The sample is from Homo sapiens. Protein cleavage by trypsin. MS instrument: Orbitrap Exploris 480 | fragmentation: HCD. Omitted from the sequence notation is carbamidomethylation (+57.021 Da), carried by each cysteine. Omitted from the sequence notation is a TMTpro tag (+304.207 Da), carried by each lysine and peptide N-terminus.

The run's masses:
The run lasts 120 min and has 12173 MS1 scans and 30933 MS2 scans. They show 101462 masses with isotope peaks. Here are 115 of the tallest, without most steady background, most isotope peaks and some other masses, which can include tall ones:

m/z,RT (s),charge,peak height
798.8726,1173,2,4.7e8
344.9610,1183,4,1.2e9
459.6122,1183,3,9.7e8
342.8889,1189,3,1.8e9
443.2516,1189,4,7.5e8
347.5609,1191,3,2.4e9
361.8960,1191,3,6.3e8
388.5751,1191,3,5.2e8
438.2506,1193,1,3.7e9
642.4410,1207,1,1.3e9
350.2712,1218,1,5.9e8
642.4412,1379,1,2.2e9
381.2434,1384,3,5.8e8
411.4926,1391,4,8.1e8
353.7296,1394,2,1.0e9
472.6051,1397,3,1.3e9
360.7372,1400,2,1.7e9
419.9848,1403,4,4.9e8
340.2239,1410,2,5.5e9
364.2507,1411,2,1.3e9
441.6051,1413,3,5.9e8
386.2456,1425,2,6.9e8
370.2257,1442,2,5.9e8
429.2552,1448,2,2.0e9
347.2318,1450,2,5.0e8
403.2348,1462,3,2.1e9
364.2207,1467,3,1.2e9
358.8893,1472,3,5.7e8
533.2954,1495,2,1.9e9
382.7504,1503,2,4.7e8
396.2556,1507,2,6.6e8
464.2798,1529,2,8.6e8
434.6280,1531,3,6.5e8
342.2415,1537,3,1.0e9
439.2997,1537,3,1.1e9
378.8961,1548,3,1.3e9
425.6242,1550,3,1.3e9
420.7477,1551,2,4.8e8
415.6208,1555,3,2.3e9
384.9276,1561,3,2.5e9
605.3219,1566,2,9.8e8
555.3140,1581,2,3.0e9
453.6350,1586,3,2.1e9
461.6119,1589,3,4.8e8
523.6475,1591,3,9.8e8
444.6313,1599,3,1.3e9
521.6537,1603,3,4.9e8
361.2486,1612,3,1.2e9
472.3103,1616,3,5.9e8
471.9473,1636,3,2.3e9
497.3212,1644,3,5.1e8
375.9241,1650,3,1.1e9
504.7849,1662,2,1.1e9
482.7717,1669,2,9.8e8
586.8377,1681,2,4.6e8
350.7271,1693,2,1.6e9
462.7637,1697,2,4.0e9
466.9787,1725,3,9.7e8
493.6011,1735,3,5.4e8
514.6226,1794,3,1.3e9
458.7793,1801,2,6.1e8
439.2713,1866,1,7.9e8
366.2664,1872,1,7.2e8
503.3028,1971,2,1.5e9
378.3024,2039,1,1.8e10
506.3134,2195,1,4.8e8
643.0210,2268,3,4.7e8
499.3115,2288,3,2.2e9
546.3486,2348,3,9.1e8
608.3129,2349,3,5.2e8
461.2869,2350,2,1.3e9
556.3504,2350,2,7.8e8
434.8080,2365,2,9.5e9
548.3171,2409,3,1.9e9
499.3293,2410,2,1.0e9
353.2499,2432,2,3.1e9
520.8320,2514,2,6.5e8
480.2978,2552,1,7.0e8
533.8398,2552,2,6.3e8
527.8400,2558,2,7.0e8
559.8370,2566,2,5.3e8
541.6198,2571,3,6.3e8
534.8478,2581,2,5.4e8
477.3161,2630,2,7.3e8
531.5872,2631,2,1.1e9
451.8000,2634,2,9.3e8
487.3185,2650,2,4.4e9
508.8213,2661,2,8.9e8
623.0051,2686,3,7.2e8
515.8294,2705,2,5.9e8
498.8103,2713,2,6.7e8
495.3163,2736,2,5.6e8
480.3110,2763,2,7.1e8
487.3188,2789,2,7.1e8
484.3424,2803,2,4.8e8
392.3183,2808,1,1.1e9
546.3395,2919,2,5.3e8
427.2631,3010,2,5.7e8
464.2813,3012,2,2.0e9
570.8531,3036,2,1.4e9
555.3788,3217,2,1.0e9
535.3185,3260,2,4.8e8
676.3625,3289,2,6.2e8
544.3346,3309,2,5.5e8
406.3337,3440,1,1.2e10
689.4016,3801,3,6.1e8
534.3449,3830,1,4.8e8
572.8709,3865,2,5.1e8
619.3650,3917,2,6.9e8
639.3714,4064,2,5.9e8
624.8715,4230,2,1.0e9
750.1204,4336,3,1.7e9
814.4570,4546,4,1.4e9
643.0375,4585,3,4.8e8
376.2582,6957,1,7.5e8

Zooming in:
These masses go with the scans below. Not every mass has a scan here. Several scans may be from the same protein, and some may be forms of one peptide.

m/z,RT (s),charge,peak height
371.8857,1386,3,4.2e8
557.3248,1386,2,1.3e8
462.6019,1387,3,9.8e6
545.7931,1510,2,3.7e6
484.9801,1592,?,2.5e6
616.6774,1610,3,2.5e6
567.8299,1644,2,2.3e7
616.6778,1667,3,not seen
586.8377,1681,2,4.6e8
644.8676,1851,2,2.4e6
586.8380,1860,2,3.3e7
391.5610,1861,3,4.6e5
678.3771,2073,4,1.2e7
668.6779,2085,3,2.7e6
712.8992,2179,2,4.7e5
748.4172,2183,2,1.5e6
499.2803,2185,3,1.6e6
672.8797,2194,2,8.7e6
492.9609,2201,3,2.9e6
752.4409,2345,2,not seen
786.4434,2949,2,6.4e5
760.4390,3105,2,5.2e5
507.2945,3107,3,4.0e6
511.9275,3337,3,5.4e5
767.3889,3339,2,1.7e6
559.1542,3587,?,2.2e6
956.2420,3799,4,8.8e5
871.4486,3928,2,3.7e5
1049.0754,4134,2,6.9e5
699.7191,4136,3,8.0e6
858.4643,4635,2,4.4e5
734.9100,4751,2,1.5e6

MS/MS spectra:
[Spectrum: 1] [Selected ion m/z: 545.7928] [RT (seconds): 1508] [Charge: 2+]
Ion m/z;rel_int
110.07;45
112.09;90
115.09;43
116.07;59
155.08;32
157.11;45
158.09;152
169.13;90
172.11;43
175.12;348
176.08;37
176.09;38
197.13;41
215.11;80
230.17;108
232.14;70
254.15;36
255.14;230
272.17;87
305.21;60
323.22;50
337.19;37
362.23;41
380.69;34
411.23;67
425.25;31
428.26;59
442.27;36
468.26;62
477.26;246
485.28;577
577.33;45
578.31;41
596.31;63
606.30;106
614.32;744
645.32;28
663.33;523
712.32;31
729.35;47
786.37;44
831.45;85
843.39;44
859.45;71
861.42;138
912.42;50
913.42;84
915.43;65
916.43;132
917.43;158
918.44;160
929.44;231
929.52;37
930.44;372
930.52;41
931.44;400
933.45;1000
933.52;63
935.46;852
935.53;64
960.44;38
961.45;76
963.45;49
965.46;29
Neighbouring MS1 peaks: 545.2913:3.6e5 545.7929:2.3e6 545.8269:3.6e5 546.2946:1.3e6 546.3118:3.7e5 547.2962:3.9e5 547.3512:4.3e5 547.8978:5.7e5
Fragment annotation: 175.12: y1; 232.14: y2; 428.26: y4; 485.28: y5; 614.32: y6; 729.35: y7; 362.23: b1; 477.26: b2; 606.30: b3; 663.33: b4; 859.45: b6; 157.11: y1-H2O; 158.09: y1-NH3; 215.11: y2-NH3; 411.23: y4-NH3; 468.26: y5-NH3; 712.32: y7-NH3; 645.32: b4-H2O; 578.31: a3; 831.45: a6; 254.15: internal GPV; 112.09: Imm-R-NH3; 305.21: tag ion
Peptide call: GDQ[Deamidated]GPVGR
Confidence: very strong, 99%
Next best: none found

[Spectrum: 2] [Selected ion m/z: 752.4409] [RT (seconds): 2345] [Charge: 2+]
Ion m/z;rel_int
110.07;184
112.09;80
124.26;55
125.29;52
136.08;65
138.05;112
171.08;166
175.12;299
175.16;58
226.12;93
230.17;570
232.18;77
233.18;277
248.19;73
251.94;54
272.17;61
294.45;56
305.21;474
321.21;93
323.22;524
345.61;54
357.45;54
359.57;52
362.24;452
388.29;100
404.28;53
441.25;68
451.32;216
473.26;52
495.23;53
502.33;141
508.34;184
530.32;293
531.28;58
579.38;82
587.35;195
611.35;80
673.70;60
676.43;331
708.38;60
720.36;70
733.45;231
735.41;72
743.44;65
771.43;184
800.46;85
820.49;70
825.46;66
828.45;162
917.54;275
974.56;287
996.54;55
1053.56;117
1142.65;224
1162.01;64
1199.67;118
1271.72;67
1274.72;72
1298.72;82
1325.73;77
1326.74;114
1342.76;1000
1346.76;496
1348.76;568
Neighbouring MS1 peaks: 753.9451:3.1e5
Fragment annotation: 451.32: y1; 508.34: y2; 579.38: y3; 676.43: y4; 733.45: y5; 820.49: y6; 917.54: y7; 974.56: y8; 1142.65: y10; 362.24: b1; 530.32: b3; 587.35: b4; 771.43: b6; 828.45: b7; 996.54: b9; 1053.56: b10; 502.33: a3; 800.46: a7; 743.44: precursor-H2O++; 226.12: internal PAG; 305.21: tag ion
Peptide call: GPAGPSGPAGK
Confidence: very strong, 99%
Next best: none found

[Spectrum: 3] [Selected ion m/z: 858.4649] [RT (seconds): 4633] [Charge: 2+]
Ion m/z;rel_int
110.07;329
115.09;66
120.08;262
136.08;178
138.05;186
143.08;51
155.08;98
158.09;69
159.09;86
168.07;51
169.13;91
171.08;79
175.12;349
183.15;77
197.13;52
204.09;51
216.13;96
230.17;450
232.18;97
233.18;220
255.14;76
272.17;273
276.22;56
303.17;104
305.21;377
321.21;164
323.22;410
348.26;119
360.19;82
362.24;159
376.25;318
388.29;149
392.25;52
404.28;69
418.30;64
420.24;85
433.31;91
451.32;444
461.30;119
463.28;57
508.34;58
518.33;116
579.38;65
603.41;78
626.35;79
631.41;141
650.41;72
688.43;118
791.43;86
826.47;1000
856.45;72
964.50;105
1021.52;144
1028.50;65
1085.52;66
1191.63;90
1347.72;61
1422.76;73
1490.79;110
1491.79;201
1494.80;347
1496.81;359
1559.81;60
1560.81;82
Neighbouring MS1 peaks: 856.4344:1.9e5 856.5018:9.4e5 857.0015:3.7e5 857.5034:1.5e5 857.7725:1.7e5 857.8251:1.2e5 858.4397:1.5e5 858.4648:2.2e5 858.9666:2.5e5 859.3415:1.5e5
Fragment annotation: 175.12: y1; 272.17: y2; 1028.50: y10; 1085.52: y11; 362.24: b1; 461.30: b2; 518.33: b3; 631.41: b4; 688.43: b5; 158.09: y1-NH3; 255.14: y2-NH3; 964.50: y10-CH4SO; 1021.52: y11-CH4SO; 1191.63: y13-CH4SO; 433.31: a2; 603.41: a4; 826.47: precursor-CH4SO++; 305.21: tag ion
Peptide call: GVGLGPGPM[Oxidation]GLMGPR
Confidence: weak, 55%
Next best: GVGLGPGPMGLM[Oxidation]GPR [weak, 45%]

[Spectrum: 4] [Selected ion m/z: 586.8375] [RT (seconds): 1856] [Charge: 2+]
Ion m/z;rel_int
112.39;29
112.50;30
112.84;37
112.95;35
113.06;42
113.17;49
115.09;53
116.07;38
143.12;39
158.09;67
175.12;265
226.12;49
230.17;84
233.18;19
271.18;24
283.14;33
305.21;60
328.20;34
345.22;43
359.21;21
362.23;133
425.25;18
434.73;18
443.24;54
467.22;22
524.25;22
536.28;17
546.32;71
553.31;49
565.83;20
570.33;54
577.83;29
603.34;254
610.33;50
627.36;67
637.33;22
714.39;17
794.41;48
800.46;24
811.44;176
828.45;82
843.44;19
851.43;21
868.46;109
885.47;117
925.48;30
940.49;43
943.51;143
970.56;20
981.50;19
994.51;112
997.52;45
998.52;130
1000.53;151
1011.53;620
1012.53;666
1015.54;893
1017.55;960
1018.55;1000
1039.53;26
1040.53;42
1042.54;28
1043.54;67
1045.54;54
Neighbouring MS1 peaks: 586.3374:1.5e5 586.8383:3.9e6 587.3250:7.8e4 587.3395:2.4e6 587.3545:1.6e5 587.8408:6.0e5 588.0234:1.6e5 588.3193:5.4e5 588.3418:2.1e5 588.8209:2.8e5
Fragment annotation: 175.12: y1; 345.22: y3; 570.33: y5; 627.36: y6; 714.39: y7; 811.44: y8; 362.23: b1; 546.32: b3; 603.34: b4; 828.45: b6; 885.47: b7; 158.09: y1-NH3; 271.18: y2-NH3; 328.20: y3-NH3; 553.31: y5-NH3; 610.33: y6-NH3; 794.41: y8-NH3; 800.46: a6; 577.83: precursor-H2O++; 283.14: internal GPQ; 467.22: internal PSGPQ; 524.25: internal PSGPQG; 305.21: tag ion
Peptide call: GPSGPQGIR
Confidence: very strong, 99%
Next best: none found

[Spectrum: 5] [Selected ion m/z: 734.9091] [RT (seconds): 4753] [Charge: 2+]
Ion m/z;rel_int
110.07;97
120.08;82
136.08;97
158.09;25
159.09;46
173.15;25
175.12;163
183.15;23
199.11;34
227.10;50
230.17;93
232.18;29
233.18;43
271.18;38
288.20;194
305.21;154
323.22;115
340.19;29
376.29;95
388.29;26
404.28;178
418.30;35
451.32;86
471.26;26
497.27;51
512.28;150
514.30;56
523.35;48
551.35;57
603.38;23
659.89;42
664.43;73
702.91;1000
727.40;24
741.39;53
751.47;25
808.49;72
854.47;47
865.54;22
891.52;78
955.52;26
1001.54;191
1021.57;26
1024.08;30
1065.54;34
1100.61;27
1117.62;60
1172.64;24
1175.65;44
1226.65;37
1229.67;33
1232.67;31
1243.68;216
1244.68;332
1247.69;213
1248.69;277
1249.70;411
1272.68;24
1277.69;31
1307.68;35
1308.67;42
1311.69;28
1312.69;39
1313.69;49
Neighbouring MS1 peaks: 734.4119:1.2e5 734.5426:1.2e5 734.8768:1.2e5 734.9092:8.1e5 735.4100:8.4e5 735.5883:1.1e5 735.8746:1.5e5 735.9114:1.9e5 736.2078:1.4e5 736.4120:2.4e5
Fragment annotation: 175.12: y1; 288.20: y2; 514.30: y4; 1065.54: y9; 404.28: b1; 551.35: b2; 664.43: b3; 751.47: b4; 808.49: b5; 955.52: b6; 158.09: y1-NH3; 271.18: y2-NH3; 497.27: y4-NH3; 741.39: y7-CH4SO; 854.47: y8-CH4SO; 1001.54: y9-CH4SO; 891.52: b6-CH4SO; 1117.62: b8-CH4SO; 376.29: a1; 523.35: a2; 702.91: precursor-CH4SO++; 340.19: internal PEL; 120.08: Imm-F; 305.21: tag ion
Peptide call: VFLSGM[Oxidation]PELR
Confidence: very strong, 99%
Next best: none found

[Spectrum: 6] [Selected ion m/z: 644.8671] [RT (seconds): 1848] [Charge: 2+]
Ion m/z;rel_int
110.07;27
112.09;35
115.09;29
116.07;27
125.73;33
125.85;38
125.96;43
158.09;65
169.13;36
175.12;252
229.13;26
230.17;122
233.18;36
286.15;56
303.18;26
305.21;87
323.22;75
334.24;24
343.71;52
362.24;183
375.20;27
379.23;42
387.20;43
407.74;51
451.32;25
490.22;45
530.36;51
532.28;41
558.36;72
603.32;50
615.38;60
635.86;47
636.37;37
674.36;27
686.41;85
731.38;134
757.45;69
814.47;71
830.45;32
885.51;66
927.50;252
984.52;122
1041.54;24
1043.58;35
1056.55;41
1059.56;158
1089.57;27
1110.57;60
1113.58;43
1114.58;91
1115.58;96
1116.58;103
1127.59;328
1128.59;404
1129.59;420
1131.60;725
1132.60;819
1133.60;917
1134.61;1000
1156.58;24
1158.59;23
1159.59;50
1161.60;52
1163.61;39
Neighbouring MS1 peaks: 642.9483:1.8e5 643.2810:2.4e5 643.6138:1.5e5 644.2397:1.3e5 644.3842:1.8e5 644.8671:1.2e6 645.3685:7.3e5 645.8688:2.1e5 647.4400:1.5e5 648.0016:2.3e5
Fragment annotation: 175.12: y1; 303.18: y3; 532.28: y6; 603.32: y7; 674.36: y8; 731.38: y9; 830.45: y10; 927.50: y11; 362.24: b1; 558.36: b3; 615.38: b4; 686.41: b5; 757.45: b6; 814.47: b7; 885.51: b8; 1043.58: b10; 158.09: y1-NH3; 229.13: y2-NH3; 286.15: y3-NH3; 387.20: y4-NH3; 334.24: a1; 530.36: a3; 635.86: precursor-H2O++; 112.09: Imm-R-NH3; 305.21: tag ion
Peptide call: GPVGAAGATGAR
Confidence: very strong, 99%
Next best: none found

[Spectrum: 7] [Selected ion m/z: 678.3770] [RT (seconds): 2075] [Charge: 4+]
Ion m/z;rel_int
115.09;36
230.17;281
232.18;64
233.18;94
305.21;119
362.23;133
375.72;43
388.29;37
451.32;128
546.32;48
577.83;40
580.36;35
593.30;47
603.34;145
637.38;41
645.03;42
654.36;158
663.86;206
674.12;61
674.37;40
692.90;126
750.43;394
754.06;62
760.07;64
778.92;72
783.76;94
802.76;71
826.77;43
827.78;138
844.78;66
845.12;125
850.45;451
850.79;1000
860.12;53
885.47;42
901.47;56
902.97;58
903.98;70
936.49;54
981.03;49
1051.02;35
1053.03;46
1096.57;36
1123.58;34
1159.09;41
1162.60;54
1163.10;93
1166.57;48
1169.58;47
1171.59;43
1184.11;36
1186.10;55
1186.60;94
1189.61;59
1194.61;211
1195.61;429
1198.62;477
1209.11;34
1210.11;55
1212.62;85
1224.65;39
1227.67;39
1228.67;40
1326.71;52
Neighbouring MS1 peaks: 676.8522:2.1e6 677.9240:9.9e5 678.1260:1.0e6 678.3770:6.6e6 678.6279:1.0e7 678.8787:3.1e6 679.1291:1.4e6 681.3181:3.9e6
Fragment annotation: none
Peptide call: no reliable match

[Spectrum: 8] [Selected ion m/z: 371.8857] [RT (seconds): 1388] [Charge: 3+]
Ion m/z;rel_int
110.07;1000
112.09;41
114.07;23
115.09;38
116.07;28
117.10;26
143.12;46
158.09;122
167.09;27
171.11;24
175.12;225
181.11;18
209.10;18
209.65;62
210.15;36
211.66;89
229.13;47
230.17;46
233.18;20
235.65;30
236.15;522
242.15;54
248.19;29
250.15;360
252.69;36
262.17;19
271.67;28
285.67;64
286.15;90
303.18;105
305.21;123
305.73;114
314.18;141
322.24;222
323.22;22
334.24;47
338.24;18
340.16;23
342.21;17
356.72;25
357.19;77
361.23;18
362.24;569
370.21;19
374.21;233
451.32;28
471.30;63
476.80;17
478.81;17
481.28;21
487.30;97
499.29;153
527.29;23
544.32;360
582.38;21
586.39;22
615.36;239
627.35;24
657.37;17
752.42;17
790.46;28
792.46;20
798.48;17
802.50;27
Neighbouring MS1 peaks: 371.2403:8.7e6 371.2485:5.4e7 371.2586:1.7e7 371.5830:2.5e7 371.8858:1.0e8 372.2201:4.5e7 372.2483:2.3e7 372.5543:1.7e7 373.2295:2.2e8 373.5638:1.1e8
Fragment annotation: 175.12: y1; 303.18: y3; 374.21: y4; 487.30: y5; 544.32: y6; 615.36: y7; 752.42: y8; 362.24: b1; 499.29: b2; 250.15: b2++; 285.67: b3++; 627.35: b4; 314.18: b4++; 158.09: y1-NH3; 229.13: y2-NH3; 286.15: y3-NH3; 357.19: y4-NH3; 527.29: y6-NH3; 481.28: b2-H2O; 334.24: a1; 471.30: a2; 143.12: internal GL-CO; 171.11: internal GL; 181.11: internal HA-CO; 209.10: internal HA; 242.15: internal AGL; 110.07: Imm-H; 112.09: Imm-R-NH3; 305.21: tag ion
Peptide call: GHAGLAGAR
Confidence: very strong, 99%
Next best: none found

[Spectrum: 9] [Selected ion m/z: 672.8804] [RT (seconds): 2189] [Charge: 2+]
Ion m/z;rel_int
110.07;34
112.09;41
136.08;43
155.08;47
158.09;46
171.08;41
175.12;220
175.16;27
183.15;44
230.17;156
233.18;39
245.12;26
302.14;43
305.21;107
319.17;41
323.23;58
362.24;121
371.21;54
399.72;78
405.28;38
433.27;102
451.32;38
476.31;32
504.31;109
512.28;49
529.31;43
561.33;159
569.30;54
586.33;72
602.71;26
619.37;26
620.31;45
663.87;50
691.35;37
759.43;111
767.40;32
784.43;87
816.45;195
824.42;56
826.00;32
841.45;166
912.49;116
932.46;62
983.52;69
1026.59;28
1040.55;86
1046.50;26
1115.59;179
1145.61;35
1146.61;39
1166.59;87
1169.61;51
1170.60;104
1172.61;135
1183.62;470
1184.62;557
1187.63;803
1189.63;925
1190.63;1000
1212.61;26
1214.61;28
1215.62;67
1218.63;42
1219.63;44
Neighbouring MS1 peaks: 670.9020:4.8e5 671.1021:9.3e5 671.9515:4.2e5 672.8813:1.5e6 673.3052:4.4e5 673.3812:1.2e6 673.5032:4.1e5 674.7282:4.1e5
Fragment annotation: 175.12: y1; 319.17: y3; 529.31: y5; 586.33: y6; 784.43: y8; 841.45: y9; 912.49: y10; 983.52: y11; 362.24: b1; 433.27: b2; 504.31: b3; 561.33: b4; 759.43: b6; 816.45: b7; 1026.59: b9; 158.09: y1-NH3; 245.12: y2-NH3; 302.14: y3-NH3; 512.28: y5-NH3; 569.30: y6-NH3; 767.40: y8-NH3; 824.42: y9-NH3; 405.28: a2; 476.31: a3; 663.87: precursor-H2O++; 112.09: Imm-R-NH3; 305.21: tag ion
Peptide call: GAAGPTGPIGSR
Confidence: very strong, 99%
Next best: none found

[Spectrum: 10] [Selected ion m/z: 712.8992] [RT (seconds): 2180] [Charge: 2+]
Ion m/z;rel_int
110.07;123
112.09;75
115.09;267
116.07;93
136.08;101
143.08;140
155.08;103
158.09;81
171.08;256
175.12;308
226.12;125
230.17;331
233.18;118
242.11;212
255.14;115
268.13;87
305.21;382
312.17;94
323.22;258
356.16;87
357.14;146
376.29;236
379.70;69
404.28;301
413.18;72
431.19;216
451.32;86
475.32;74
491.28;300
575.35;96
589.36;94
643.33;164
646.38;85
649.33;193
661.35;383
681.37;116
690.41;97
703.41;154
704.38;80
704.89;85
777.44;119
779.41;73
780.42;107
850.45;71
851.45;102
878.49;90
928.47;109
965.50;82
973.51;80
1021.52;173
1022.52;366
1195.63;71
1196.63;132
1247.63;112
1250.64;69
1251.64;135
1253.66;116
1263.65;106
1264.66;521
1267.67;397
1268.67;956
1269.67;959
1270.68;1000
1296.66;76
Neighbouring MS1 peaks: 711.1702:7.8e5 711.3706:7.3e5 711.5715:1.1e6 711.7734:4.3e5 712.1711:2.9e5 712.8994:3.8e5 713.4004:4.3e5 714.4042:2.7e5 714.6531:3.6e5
Fragment annotation: 175.12: y1; 779.41: y9; 850.45: y10; 1021.52: y12; 404.28: b1; 575.35: b3; 646.38: b4; 703.41: b5; 158.09: y1-NH3; 255.14: y2-NH3; 312.17: y3-NH3; 376.29: a1; 704.38: precursor-NH3++; 112.09: Imm-R-NH3; 305.21: tag ion; 704.89: precursor-NH3++ iso1
Peptide call: VGNAGPAGPAGPR
Confidence: strong, 85%
Next best: none found

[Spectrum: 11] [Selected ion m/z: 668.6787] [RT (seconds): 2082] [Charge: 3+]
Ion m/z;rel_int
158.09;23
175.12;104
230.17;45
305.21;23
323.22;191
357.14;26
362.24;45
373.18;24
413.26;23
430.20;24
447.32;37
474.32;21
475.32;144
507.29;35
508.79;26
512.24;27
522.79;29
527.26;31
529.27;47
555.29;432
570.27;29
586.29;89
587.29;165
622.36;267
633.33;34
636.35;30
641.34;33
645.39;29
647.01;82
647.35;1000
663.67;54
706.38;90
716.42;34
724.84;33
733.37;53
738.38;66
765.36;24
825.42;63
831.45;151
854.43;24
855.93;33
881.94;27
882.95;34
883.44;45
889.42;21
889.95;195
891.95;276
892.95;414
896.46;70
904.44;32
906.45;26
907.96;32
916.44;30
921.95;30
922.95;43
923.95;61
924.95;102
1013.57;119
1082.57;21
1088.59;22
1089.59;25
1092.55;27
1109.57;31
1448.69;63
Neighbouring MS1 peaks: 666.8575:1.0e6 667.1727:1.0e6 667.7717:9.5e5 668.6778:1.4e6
Fragment annotation: 175.12: y1; 529.27: y5; 586.29: y6; 889.42: y9; 587.29: y12++; 765.36: y16++; 362.24: b1; 475.32: b2; 645.39: b4; 716.42: b5; 831.45: b6; 522.79: b8++; 636.35: b11++; 738.38: b13++; 158.09: y1-NH3; 512.24: y5-NH3; 825.42: y9-CH4SO; 896.46: y10-CH4SO; 1109.57: y12-CH4SO; 555.29: y12-CH4SO++; 906.45: b17-H2O++; 447.32: a2; 647.35: precursor-CH4SO+++; 305.21: tag ion
Peptide call: GLP[Oxidation]GADGRAGVM[Oxidation]GPP[Oxidation]GSR
Confidence: moderate, 70%
Next best: none found

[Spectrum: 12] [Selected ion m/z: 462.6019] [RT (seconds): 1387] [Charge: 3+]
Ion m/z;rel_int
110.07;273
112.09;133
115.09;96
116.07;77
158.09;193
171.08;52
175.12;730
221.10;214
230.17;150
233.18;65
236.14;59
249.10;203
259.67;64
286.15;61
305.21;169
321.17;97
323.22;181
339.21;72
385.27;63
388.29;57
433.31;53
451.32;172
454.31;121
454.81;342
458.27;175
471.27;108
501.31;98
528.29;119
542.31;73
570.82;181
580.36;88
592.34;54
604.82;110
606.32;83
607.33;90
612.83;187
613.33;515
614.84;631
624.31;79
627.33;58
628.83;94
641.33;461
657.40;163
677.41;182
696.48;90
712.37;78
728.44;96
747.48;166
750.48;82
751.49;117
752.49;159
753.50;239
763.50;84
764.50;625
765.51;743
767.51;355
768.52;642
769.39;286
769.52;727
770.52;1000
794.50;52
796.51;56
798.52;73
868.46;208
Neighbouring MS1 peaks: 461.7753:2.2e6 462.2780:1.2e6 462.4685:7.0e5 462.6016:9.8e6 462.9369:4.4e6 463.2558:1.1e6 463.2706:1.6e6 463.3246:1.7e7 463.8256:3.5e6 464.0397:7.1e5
Fragment annotation: 175.12: y1; 471.27: y5; 236.14: y5++; 528.29: y6; 641.33: y7; 321.17: y7++; 712.37: y8; 769.39: y9; 868.46: y10; 259.67: b2++; 458.27: b7++; 542.31: b9++; 570.82: b10++; 158.09: y1-NH3; 286.15: y3-NH3; 624.31: y7-NH3; 501.31: b2-NH3; 657.40: b4-NH3; 728.44: b5-NH3; 112.09: Imm-R-NH3; 305.21: tag ion
Peptide call: GRVGAP[Oxidation]GPAGAR
Confidence: strong, 90%
Next best: none found

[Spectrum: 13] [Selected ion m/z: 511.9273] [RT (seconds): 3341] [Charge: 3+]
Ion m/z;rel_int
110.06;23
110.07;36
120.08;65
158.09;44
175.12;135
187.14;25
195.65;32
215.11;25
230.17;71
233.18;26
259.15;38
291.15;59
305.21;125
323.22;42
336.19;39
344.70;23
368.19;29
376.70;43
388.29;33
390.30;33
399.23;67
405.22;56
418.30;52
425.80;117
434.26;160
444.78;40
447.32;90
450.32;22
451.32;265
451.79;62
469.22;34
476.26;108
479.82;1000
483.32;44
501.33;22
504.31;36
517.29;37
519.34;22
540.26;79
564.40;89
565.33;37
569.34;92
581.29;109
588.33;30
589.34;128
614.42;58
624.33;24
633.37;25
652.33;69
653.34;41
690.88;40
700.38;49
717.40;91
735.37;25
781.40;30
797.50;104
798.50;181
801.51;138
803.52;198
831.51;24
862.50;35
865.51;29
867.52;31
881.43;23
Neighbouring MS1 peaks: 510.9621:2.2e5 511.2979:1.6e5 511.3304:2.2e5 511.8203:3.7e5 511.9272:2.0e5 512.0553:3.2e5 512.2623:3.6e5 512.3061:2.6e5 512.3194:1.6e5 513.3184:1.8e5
Fragment annotation: 175.12: y1; 469.22: y3; 540.26: y4; 653.34: y5; 781.40: y6; 434.26: b1; 581.29: b2; 652.33: b3; 881.43: b5; 158.09: y1-NH3; 405.22: y3-CH4SO; 476.26: y4-CH4SO; 589.34: y5-CH4SO; 717.40: y6-CH4SO; 517.29: b2-CH4SO; 588.33: b3-CH4SO; 735.37: b4-H2O; 624.33: a3; 120.08: Imm-F; 305.21: tag ion
Peptide call: EM[Oxidation]ATQLAFM[Oxidation]R
Confidence: very strong, 99%
Next best: none found

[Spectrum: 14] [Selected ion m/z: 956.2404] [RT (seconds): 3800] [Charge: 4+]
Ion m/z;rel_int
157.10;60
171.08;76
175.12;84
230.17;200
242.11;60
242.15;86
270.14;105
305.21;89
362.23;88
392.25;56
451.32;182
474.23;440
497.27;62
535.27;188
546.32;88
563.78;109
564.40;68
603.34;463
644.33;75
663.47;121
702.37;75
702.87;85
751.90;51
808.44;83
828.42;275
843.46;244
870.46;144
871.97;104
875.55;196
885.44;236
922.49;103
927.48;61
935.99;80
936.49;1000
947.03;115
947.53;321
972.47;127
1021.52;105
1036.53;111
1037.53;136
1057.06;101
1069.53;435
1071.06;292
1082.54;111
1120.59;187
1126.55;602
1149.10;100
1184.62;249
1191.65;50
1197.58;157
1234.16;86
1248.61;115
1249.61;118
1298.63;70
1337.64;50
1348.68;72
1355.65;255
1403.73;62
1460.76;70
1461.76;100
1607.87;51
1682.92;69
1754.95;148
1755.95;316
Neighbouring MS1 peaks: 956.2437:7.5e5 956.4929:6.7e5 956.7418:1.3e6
Fragment annotation: 175.12: y1; 474.23: y4; 644.33: y6; 828.42: y8; 885.44: y9; 972.47: y10; 1069.53: y11; 535.27: y11++; 1126.55: y12; 563.78: y12++; 1197.58: y13; 1298.63: y14; 1355.65: y15; 362.23: b1; 546.32: b3; 603.34: b4; 870.46: b7; 1082.54: b9; 843.46: b12++; 871.97: b13++; 936.49: b14++; 1021.52: b16++; 1071.06: b17++; 1120.59: b18++; 1149.10: b19++; 1184.62: b20++; 1234.16: b21++; 1337.64: y15-H2O; 927.48: b14-H2O++; 1460.76: b27-NH3++; 157.10: internal GV; 171.08: internal P[Oxidation]G; 242.11: internal PSG; 270.14: internal P[Oxidation]GV; 497.27: internal P[Oxidation]GVVGA; 305.21: tag ion
Peptide call: GPSGPP[Oxidation]GPDGNKGEP[Oxidation]GVVGAVGTAGPSGPSGLP[Oxidation]GER
Confidence: moderate, 70%
Next best: none found

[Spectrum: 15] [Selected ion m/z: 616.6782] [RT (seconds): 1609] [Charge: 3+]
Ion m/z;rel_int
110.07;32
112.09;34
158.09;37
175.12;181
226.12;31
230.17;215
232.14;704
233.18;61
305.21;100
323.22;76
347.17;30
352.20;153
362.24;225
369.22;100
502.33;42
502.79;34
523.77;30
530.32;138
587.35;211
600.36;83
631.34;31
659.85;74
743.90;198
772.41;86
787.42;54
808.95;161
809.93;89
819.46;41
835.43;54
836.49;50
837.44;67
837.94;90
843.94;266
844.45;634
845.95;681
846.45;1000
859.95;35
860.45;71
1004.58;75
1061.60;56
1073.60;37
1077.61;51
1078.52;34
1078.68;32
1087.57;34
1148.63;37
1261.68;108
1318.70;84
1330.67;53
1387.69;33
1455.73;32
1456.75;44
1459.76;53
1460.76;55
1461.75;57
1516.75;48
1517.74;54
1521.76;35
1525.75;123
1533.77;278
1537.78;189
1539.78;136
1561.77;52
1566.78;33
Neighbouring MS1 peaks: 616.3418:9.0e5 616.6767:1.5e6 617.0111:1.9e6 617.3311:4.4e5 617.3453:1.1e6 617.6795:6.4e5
Compared with scan 2, the neutral mass is about 344.15 Da heavier. Recurring here: that scan's b1, b3 and b4. Shifted by that mass: that scan's y7 to 1261.68 (y10 here), y8 to 1318.70 (y11 here).
Fragment annotation: 175.12: y1; 232.14: y2; 347.17: y3; 836.49: y5; 1004.58: y7; 502.79: y7++; 1061.60: y8; 1148.63: y9; 1261.68: y10; 631.34: y10++; 1318.70: y11; 659.85: y11++; 743.90: y13++; 362.24: b1; 530.32: b3; 587.35: b4; 787.42: b6; 844.45: b7; 808.95: b12++; 158.09: y1-NH3; 819.46: y5-NH3; 502.33: a3; 226.12: internal PAG; 112.09: Imm-R-NH3; 305.21: tag ion
Peptide call: GPAGP[Oxidation]SGPAGKDGR
Confidence: strong, 90%
Next best: none found

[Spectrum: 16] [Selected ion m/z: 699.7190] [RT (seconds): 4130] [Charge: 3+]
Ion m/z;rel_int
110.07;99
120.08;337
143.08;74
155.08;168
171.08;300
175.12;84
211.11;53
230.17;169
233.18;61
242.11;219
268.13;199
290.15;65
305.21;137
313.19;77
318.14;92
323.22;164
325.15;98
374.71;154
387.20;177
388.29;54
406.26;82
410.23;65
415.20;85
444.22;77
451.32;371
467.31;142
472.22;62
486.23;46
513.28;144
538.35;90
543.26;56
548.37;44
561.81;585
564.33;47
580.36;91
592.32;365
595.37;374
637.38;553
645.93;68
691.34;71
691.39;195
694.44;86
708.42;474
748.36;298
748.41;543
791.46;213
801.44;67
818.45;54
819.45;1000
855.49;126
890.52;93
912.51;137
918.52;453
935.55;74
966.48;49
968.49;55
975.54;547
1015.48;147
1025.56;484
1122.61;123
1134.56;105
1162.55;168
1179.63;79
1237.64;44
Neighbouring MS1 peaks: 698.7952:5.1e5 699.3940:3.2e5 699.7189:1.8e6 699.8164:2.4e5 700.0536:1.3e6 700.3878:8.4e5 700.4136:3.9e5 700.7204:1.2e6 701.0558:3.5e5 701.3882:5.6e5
Fragment annotation: 451.32: y1; 580.36: y2; 637.38: y3; 708.42: y4; 855.49: y5; 912.51: y6; 1025.56: y7; 513.28: y7++; 1122.61: y8; 561.81: y8++; 1179.63: y9; 406.26: b1; 592.32: b3; 691.39: b4; 748.41: b5; 819.45: b6; 918.52: b7; 975.54: b8; 801.44: b6-H2O; 564.33: a3; 791.46: a6; 890.52: a7; 143.08: internal P[Oxidation]G-CO; 155.08: internal GP; 171.08: internal P[Oxidation]G; 211.11: internal PP[Oxidation]; 268.13: internal GPP[Oxidation]; 318.14: internal P[Oxidation]GF; 325.15: internal GPP[Oxidation]G; 415.20: internal PP[Oxidation]GF; 486.23: internal PP[Oxidation]GFA; 543.26: internal PP[Oxidation]GFAG; 120.08: Imm-F; 305.21: tag ion
Peptide call: TGEVGAVGPP[Oxidation]GFAGEK
Confidence: strong, 90%
Next best: none found

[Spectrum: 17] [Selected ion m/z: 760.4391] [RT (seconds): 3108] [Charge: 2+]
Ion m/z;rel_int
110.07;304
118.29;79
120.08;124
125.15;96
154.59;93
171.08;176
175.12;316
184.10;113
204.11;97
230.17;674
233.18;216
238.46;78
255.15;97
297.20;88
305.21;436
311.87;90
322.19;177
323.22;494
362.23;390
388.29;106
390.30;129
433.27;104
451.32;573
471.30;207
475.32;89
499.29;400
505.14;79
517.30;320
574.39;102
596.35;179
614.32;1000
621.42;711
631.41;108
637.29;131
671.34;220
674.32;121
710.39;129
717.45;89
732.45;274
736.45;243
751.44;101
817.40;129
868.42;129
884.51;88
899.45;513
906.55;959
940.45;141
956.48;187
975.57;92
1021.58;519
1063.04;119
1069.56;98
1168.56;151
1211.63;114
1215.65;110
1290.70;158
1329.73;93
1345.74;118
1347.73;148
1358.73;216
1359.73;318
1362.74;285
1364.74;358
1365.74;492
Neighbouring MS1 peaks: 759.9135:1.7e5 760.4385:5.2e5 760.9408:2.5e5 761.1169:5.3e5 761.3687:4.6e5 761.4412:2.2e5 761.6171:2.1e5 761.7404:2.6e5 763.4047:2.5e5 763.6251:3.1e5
Fragment annotation: 451.32: y1; 621.42: y3; 736.45: y4; 906.55: y6; 1021.58: y7; 362.23: b1; 499.29: b2; 614.32: b3; 671.34: b4; 899.45: b6; 956.48: b7; 1069.56: b8; 471.30: a2; 751.44: precursor-H2O++; 110.07: Imm-H; 305.21: tag ion
Peptide call: GHN[Deamidated]GLDGLK
Confidence: very strong, 99%
Next best: none found

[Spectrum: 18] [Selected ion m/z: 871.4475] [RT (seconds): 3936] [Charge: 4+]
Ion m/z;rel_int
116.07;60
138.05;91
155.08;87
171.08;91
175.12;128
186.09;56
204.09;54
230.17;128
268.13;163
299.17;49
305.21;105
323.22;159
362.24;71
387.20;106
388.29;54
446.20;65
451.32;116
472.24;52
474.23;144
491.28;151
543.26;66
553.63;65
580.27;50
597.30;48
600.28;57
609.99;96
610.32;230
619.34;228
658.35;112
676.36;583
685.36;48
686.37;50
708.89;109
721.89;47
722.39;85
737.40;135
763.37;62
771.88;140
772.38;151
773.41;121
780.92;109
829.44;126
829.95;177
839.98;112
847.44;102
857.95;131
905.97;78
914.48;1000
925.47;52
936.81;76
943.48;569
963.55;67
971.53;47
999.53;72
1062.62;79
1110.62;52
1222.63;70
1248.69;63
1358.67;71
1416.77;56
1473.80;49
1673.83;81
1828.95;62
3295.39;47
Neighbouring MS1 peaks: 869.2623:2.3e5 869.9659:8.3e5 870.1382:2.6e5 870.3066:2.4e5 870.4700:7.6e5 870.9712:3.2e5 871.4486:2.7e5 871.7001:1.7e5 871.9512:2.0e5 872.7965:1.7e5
Fragment annotation: 175.12: y1; 474.23: y4; 963.55: y6; 1062.62: y7; 1248.69: y9; 1416.77: y11; 708.89: y11++; 1473.80: y12; 737.40: y12++; 780.92: y13++; 829.44: y14++; 857.95: y15++; 914.48: y16++; 609.99: y16+++; 999.53: y18++; 847.44: y23+++; 362.24: b1; 491.28: b2; 619.34: b3; 676.36: b4; 773.41: b5; 943.48: b7; 905.97: y16-NH3++; 658.35: b4-H2O; 925.47: b7-H2O; 155.08: internal GP; 171.08: internal P[Oxidation]G; 186.09: internal QG; 268.13: internal GPP[Oxidation]; 299.17: internal QGL; 446.20: internal P[Oxidation]GFQ; 543.26: internal PP[Oxidation]GFQ; 600.28: internal PP[Oxidation]GFQG; 305.21: tag ion; 829.95: y14++ iso1
Peptide call: GEQGPP[Oxidation]GPP[Oxidation]GFQGLP[Oxidation]GPSGPAGEVGKP[Oxidation]GER
Confidence: moderate, 70%
Next best: none found

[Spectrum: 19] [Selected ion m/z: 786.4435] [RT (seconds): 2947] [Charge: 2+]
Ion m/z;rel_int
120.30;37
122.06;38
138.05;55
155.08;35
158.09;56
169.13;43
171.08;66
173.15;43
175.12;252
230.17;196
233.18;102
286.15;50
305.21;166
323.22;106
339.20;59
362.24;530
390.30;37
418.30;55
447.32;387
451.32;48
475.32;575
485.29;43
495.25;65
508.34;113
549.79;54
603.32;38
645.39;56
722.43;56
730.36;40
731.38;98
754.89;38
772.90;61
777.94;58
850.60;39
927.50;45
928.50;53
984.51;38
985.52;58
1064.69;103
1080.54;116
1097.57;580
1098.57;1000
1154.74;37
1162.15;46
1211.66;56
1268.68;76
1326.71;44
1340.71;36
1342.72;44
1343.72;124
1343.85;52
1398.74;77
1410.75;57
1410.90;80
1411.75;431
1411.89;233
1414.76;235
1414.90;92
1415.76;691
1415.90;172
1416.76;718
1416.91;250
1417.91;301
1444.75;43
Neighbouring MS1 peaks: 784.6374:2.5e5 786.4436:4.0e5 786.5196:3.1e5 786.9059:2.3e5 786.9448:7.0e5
Relative to scan 6, the neutral mass is about 283.15 Da heavier. Shared peaks include scan 6's b1, y1, y7, y9 and y11.
Fragment annotation: 175.12: y1; 603.32: y7; 731.38: y9; 927.50: y11; 984.51: y12; 1097.57: y13; 362.24: b1; 475.32: b2; 645.39: b4; 158.09: y1-NH3; 286.15: y3-NH3; 1080.54: y13-NH3; 447.32: a2; 495.25: internal P[Oxidation]GPVGA; 305.21: tag ion; 928.50: y11 iso1
Peptide call: GIP[Oxidation]GPVGAAGATGAR
Confidence: strong, 90%
Next best: none found

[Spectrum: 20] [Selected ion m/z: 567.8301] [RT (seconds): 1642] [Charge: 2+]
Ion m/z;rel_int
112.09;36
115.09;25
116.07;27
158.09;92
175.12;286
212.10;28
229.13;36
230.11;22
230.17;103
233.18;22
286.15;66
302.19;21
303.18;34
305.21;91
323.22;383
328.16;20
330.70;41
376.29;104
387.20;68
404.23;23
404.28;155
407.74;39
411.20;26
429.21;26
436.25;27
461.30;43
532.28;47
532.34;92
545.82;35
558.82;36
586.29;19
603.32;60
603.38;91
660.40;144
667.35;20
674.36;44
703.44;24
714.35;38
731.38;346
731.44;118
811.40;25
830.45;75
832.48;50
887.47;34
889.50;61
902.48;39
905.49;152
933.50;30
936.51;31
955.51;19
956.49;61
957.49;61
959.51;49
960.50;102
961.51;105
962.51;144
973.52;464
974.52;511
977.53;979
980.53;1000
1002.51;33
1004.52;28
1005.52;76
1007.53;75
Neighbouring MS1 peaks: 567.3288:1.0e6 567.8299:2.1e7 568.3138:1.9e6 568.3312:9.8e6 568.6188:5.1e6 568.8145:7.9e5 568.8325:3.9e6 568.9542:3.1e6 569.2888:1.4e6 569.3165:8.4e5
Against scan 6, this peptide measures about 154.07 Da lighter. The peaks in common include scan 6's y1, y3, y6, y7, y8 and y9. Shifted by that mass: scan 6's b3 to 404.28 (b1 here), b4 to 461.30 (b2 here), b5 to 532.34 (b3 here), b6 to 603.38 (b4 here), b7 to 660.40 (b5 here).
Fragment annotation: 175.12: y1; 303.18: y3; 404.23: y4; 532.28: y6; 603.32: y7; 674.36: y8; 731.38: y9; 404.28: b1; 461.30: b2; 532.34: b3; 603.38: b4; 660.40: b5; 731.44: b6; 832.48: b7; 889.50: b8; 158.09: y1-NH3; 229.13: y2-NH3; 286.15: y3-NH3; 387.20: y4-NH3; 586.29: y7-NH3; 714.35: y9-NH3; 376.29: a1; 703.44: a6; 558.82: precursor-H2O++; 212.10: internal GAT-H2O; 230.11: internal GAT; 112.09: Imm-R-NH3; 305.21: tag ion
Peptide call: VGAAGATGAR
Confidence: very strong, 99%
Next best: none found

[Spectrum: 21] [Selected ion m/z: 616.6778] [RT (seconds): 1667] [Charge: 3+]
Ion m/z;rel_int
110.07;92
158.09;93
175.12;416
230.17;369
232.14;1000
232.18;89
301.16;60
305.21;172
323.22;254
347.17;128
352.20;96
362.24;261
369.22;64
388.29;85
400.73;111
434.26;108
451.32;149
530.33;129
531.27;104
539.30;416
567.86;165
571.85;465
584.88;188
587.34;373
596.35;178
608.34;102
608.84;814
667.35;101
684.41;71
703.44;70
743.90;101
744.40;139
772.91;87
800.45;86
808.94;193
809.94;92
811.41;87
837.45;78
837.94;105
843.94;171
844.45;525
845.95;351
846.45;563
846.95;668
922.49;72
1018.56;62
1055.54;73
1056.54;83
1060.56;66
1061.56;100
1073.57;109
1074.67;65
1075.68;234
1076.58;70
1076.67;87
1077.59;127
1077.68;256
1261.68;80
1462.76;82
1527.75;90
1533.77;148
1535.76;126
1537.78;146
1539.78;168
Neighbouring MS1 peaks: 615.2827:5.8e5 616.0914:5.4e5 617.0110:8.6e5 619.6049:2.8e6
Fragment annotation: none
Peptide call: none found

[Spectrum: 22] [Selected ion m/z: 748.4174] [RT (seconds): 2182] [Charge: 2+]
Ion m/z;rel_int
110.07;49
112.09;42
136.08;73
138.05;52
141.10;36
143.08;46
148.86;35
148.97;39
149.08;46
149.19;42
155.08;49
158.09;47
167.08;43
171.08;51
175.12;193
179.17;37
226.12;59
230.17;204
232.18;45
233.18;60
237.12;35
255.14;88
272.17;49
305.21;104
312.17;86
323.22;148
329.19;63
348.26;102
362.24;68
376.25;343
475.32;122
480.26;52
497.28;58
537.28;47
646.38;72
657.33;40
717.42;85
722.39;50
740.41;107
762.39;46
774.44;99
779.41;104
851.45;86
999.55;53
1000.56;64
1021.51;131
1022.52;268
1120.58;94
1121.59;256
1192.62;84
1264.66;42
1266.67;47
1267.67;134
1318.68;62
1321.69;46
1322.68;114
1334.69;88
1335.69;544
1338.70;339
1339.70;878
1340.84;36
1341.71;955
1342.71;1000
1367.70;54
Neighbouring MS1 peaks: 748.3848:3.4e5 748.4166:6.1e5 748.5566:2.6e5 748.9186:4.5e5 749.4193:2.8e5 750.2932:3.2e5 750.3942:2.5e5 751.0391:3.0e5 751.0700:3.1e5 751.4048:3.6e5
Compared with scan 10, this peptide measures about 71.04 Da heavier. The peaks in common include scan 10's y1, y9 and y12. Shifted by that mass: scan 10's b1 to 475.32 (b2 here), b3 to 646.38 (b4 here), b4 to 717.42 (b5 here), b5 to 774.44 (b6 here).
Fragment annotation: 175.12: y1; 272.17: y2; 329.19: y3; 497.28: y5; 722.39: y8; 779.41: y9; 1021.51: y12; 1120.58: y13; 376.25: b1; 475.32: b2; 646.38: b4; 717.42: b5; 774.44: b6; 999.55: b9; 158.09: y1-NH3; 255.14: y2-NH3; 312.17: y3-NH3; 480.26: y5-NH3; 537.28: y6-NH3; 762.39: y9-NH3; 348.26: a1; 226.12: internal AGP; 112.09: Imm-R-NH3; 305.21: tag ion; 1000.56: b9 iso1
Peptide call: AVGNAGPAGPAGPR
Confidence: very strong, 99%
Next best: none found

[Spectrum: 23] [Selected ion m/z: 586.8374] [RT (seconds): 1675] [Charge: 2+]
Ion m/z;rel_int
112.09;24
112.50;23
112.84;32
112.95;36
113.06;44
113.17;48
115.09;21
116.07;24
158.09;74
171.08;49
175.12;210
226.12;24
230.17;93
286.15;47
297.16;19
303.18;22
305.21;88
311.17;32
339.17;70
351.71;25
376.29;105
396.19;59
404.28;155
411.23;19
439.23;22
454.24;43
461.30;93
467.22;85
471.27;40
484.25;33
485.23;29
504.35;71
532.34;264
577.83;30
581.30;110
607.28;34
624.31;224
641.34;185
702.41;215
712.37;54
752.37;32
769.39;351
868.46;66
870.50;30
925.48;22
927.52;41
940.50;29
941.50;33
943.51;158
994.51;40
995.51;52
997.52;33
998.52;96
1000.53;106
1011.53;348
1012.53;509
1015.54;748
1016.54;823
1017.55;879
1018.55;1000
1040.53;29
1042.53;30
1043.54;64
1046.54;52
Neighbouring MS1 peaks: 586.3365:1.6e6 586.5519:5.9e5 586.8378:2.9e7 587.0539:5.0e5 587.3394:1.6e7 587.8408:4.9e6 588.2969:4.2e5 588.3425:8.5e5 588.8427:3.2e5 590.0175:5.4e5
Compared with scan 12, the neutral mass is about 213.12 Da lighter. Shared peaks include scan 12's y1, y5, y7, y8 and y9.
Fragment annotation: 175.12: y1; 303.18: y3; 471.27: y5; 641.34: y7; 712.37: y8; 769.39: y9; 404.28: b1; 461.30: b2; 532.34: b3; 702.41: b5; 870.50: b7; 927.52: b8; 158.09: y1-NH3; 286.15: y3-NH3; 454.24: y5-NH3; 624.31: y7-NH3; 752.37: y9-NH3; 376.29: a1; 504.35: a3; 577.83: precursor-H2O++; 226.12: internal GPA; 297.16: internal PAGA; 339.17: internal AP[Oxidation]GP; 396.19: internal P[Oxidation]GPAG; 467.22: internal P[Oxidation]GPAGA; 112.09: Imm-R-NH3; 305.21: tag ion
Peptide call: VGAP[Oxidation]GPAGAR
Confidence: moderate, 75%
Next best: none found

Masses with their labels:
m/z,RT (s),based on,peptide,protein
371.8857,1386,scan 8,GHAGLAGAR,COL1A2
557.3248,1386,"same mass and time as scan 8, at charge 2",GHAGLAGAR,COL1A2
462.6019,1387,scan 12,GRVGAP[Oxidation]GPAGAR,COL1A2
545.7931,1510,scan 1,GDQ[Deamidated]GPVGR,COL1A2
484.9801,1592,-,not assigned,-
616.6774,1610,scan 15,GPAGP[Oxidation]SGPAGKDGR,COL1A2
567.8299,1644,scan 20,VGAAGATGAR,COL1A2
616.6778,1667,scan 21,not assigned,-
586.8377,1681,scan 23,VGAP[Oxidation]GPAGAR (uncertain),"COL1A2, if the peptide is right"
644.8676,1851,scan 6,GPVGAAGATGAR,COL1A2
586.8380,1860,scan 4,GPSGPQGIR,COL1A2
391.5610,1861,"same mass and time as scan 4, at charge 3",GPSGPQGIR,COL1A2
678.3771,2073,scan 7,not assigned,-
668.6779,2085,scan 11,GLP[Oxidation]GADGRAGVM[Oxidation]GPP[Oxidation]GSR (uncertain),"COL1A2, if the peptide is right"
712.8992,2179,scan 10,VGNAGPAGPAGPR,COL1A2
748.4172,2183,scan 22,AVGNAGPAGPAGPR,COL1A2
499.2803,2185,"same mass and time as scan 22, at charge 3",AVGNAGPAGPAGPR,COL1A2
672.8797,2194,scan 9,GAAGPTGPIGSR,COL1A2
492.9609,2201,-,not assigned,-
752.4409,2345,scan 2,GPAGPSGPAGK,COL1A2
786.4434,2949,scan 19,GIP[Oxidation]GPVGAAGATGAR,COL1A2
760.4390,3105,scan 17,GHN[Deamidated]GLDGLK,COL1A2
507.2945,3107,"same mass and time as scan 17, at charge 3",GHN[Deamidated]GLDGLK,COL1A2
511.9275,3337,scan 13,EM[Oxidation]ATQLAFM[Oxidation]R,COL1A2
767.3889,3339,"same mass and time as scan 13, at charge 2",EM[Oxidation]ATQLAFM[Oxidation]R,COL1A2
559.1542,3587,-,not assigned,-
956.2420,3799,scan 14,GPSGPP[Oxidation]GPDGNKGEP[Oxidation]GVVGAVGTAGPSGPSGLP[Oxidation]GER (uncertain),"COL1A2, if the peptide is right"
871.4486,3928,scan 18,GEQGPP[Oxidation]GPP[Oxidation]GFQGLP[Oxidation]GPSGPAGEVGKP[Oxidation]GER (uncertain),"COL1A2, if the peptide is right"
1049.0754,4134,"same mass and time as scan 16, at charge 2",TGEVGAVGPP[Oxidation]GFAGEK,COL1A2
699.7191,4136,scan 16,TGEVGAVGPP[Oxidation]GFAGEK,COL1A2
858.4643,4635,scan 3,GVGLGPGPM[Oxidation]GLMGPR (site uncertain),COL1A2
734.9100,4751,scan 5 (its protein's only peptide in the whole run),VFLSGM[Oxidation]PELR,AP1M2 (or a close relative) (rests on one peptide)

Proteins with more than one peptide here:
- Scans 1, 2, 3, 4, 6, 8, 9, 10, 12, 13, 15, 16, 17, 19, 20 and 22: 16 peptides of Collagen alpha-2(I) chain (COL1A2, P08123). These scans cover residues 85-99, 181-189, 223-234, 269-282, 328-342, 511-519, 598-609, 823-846, 997-1005, 1054-1067 and 1249-1258 of its 1366 residues. Scans 11, 14, 18 and 23 may belong here too.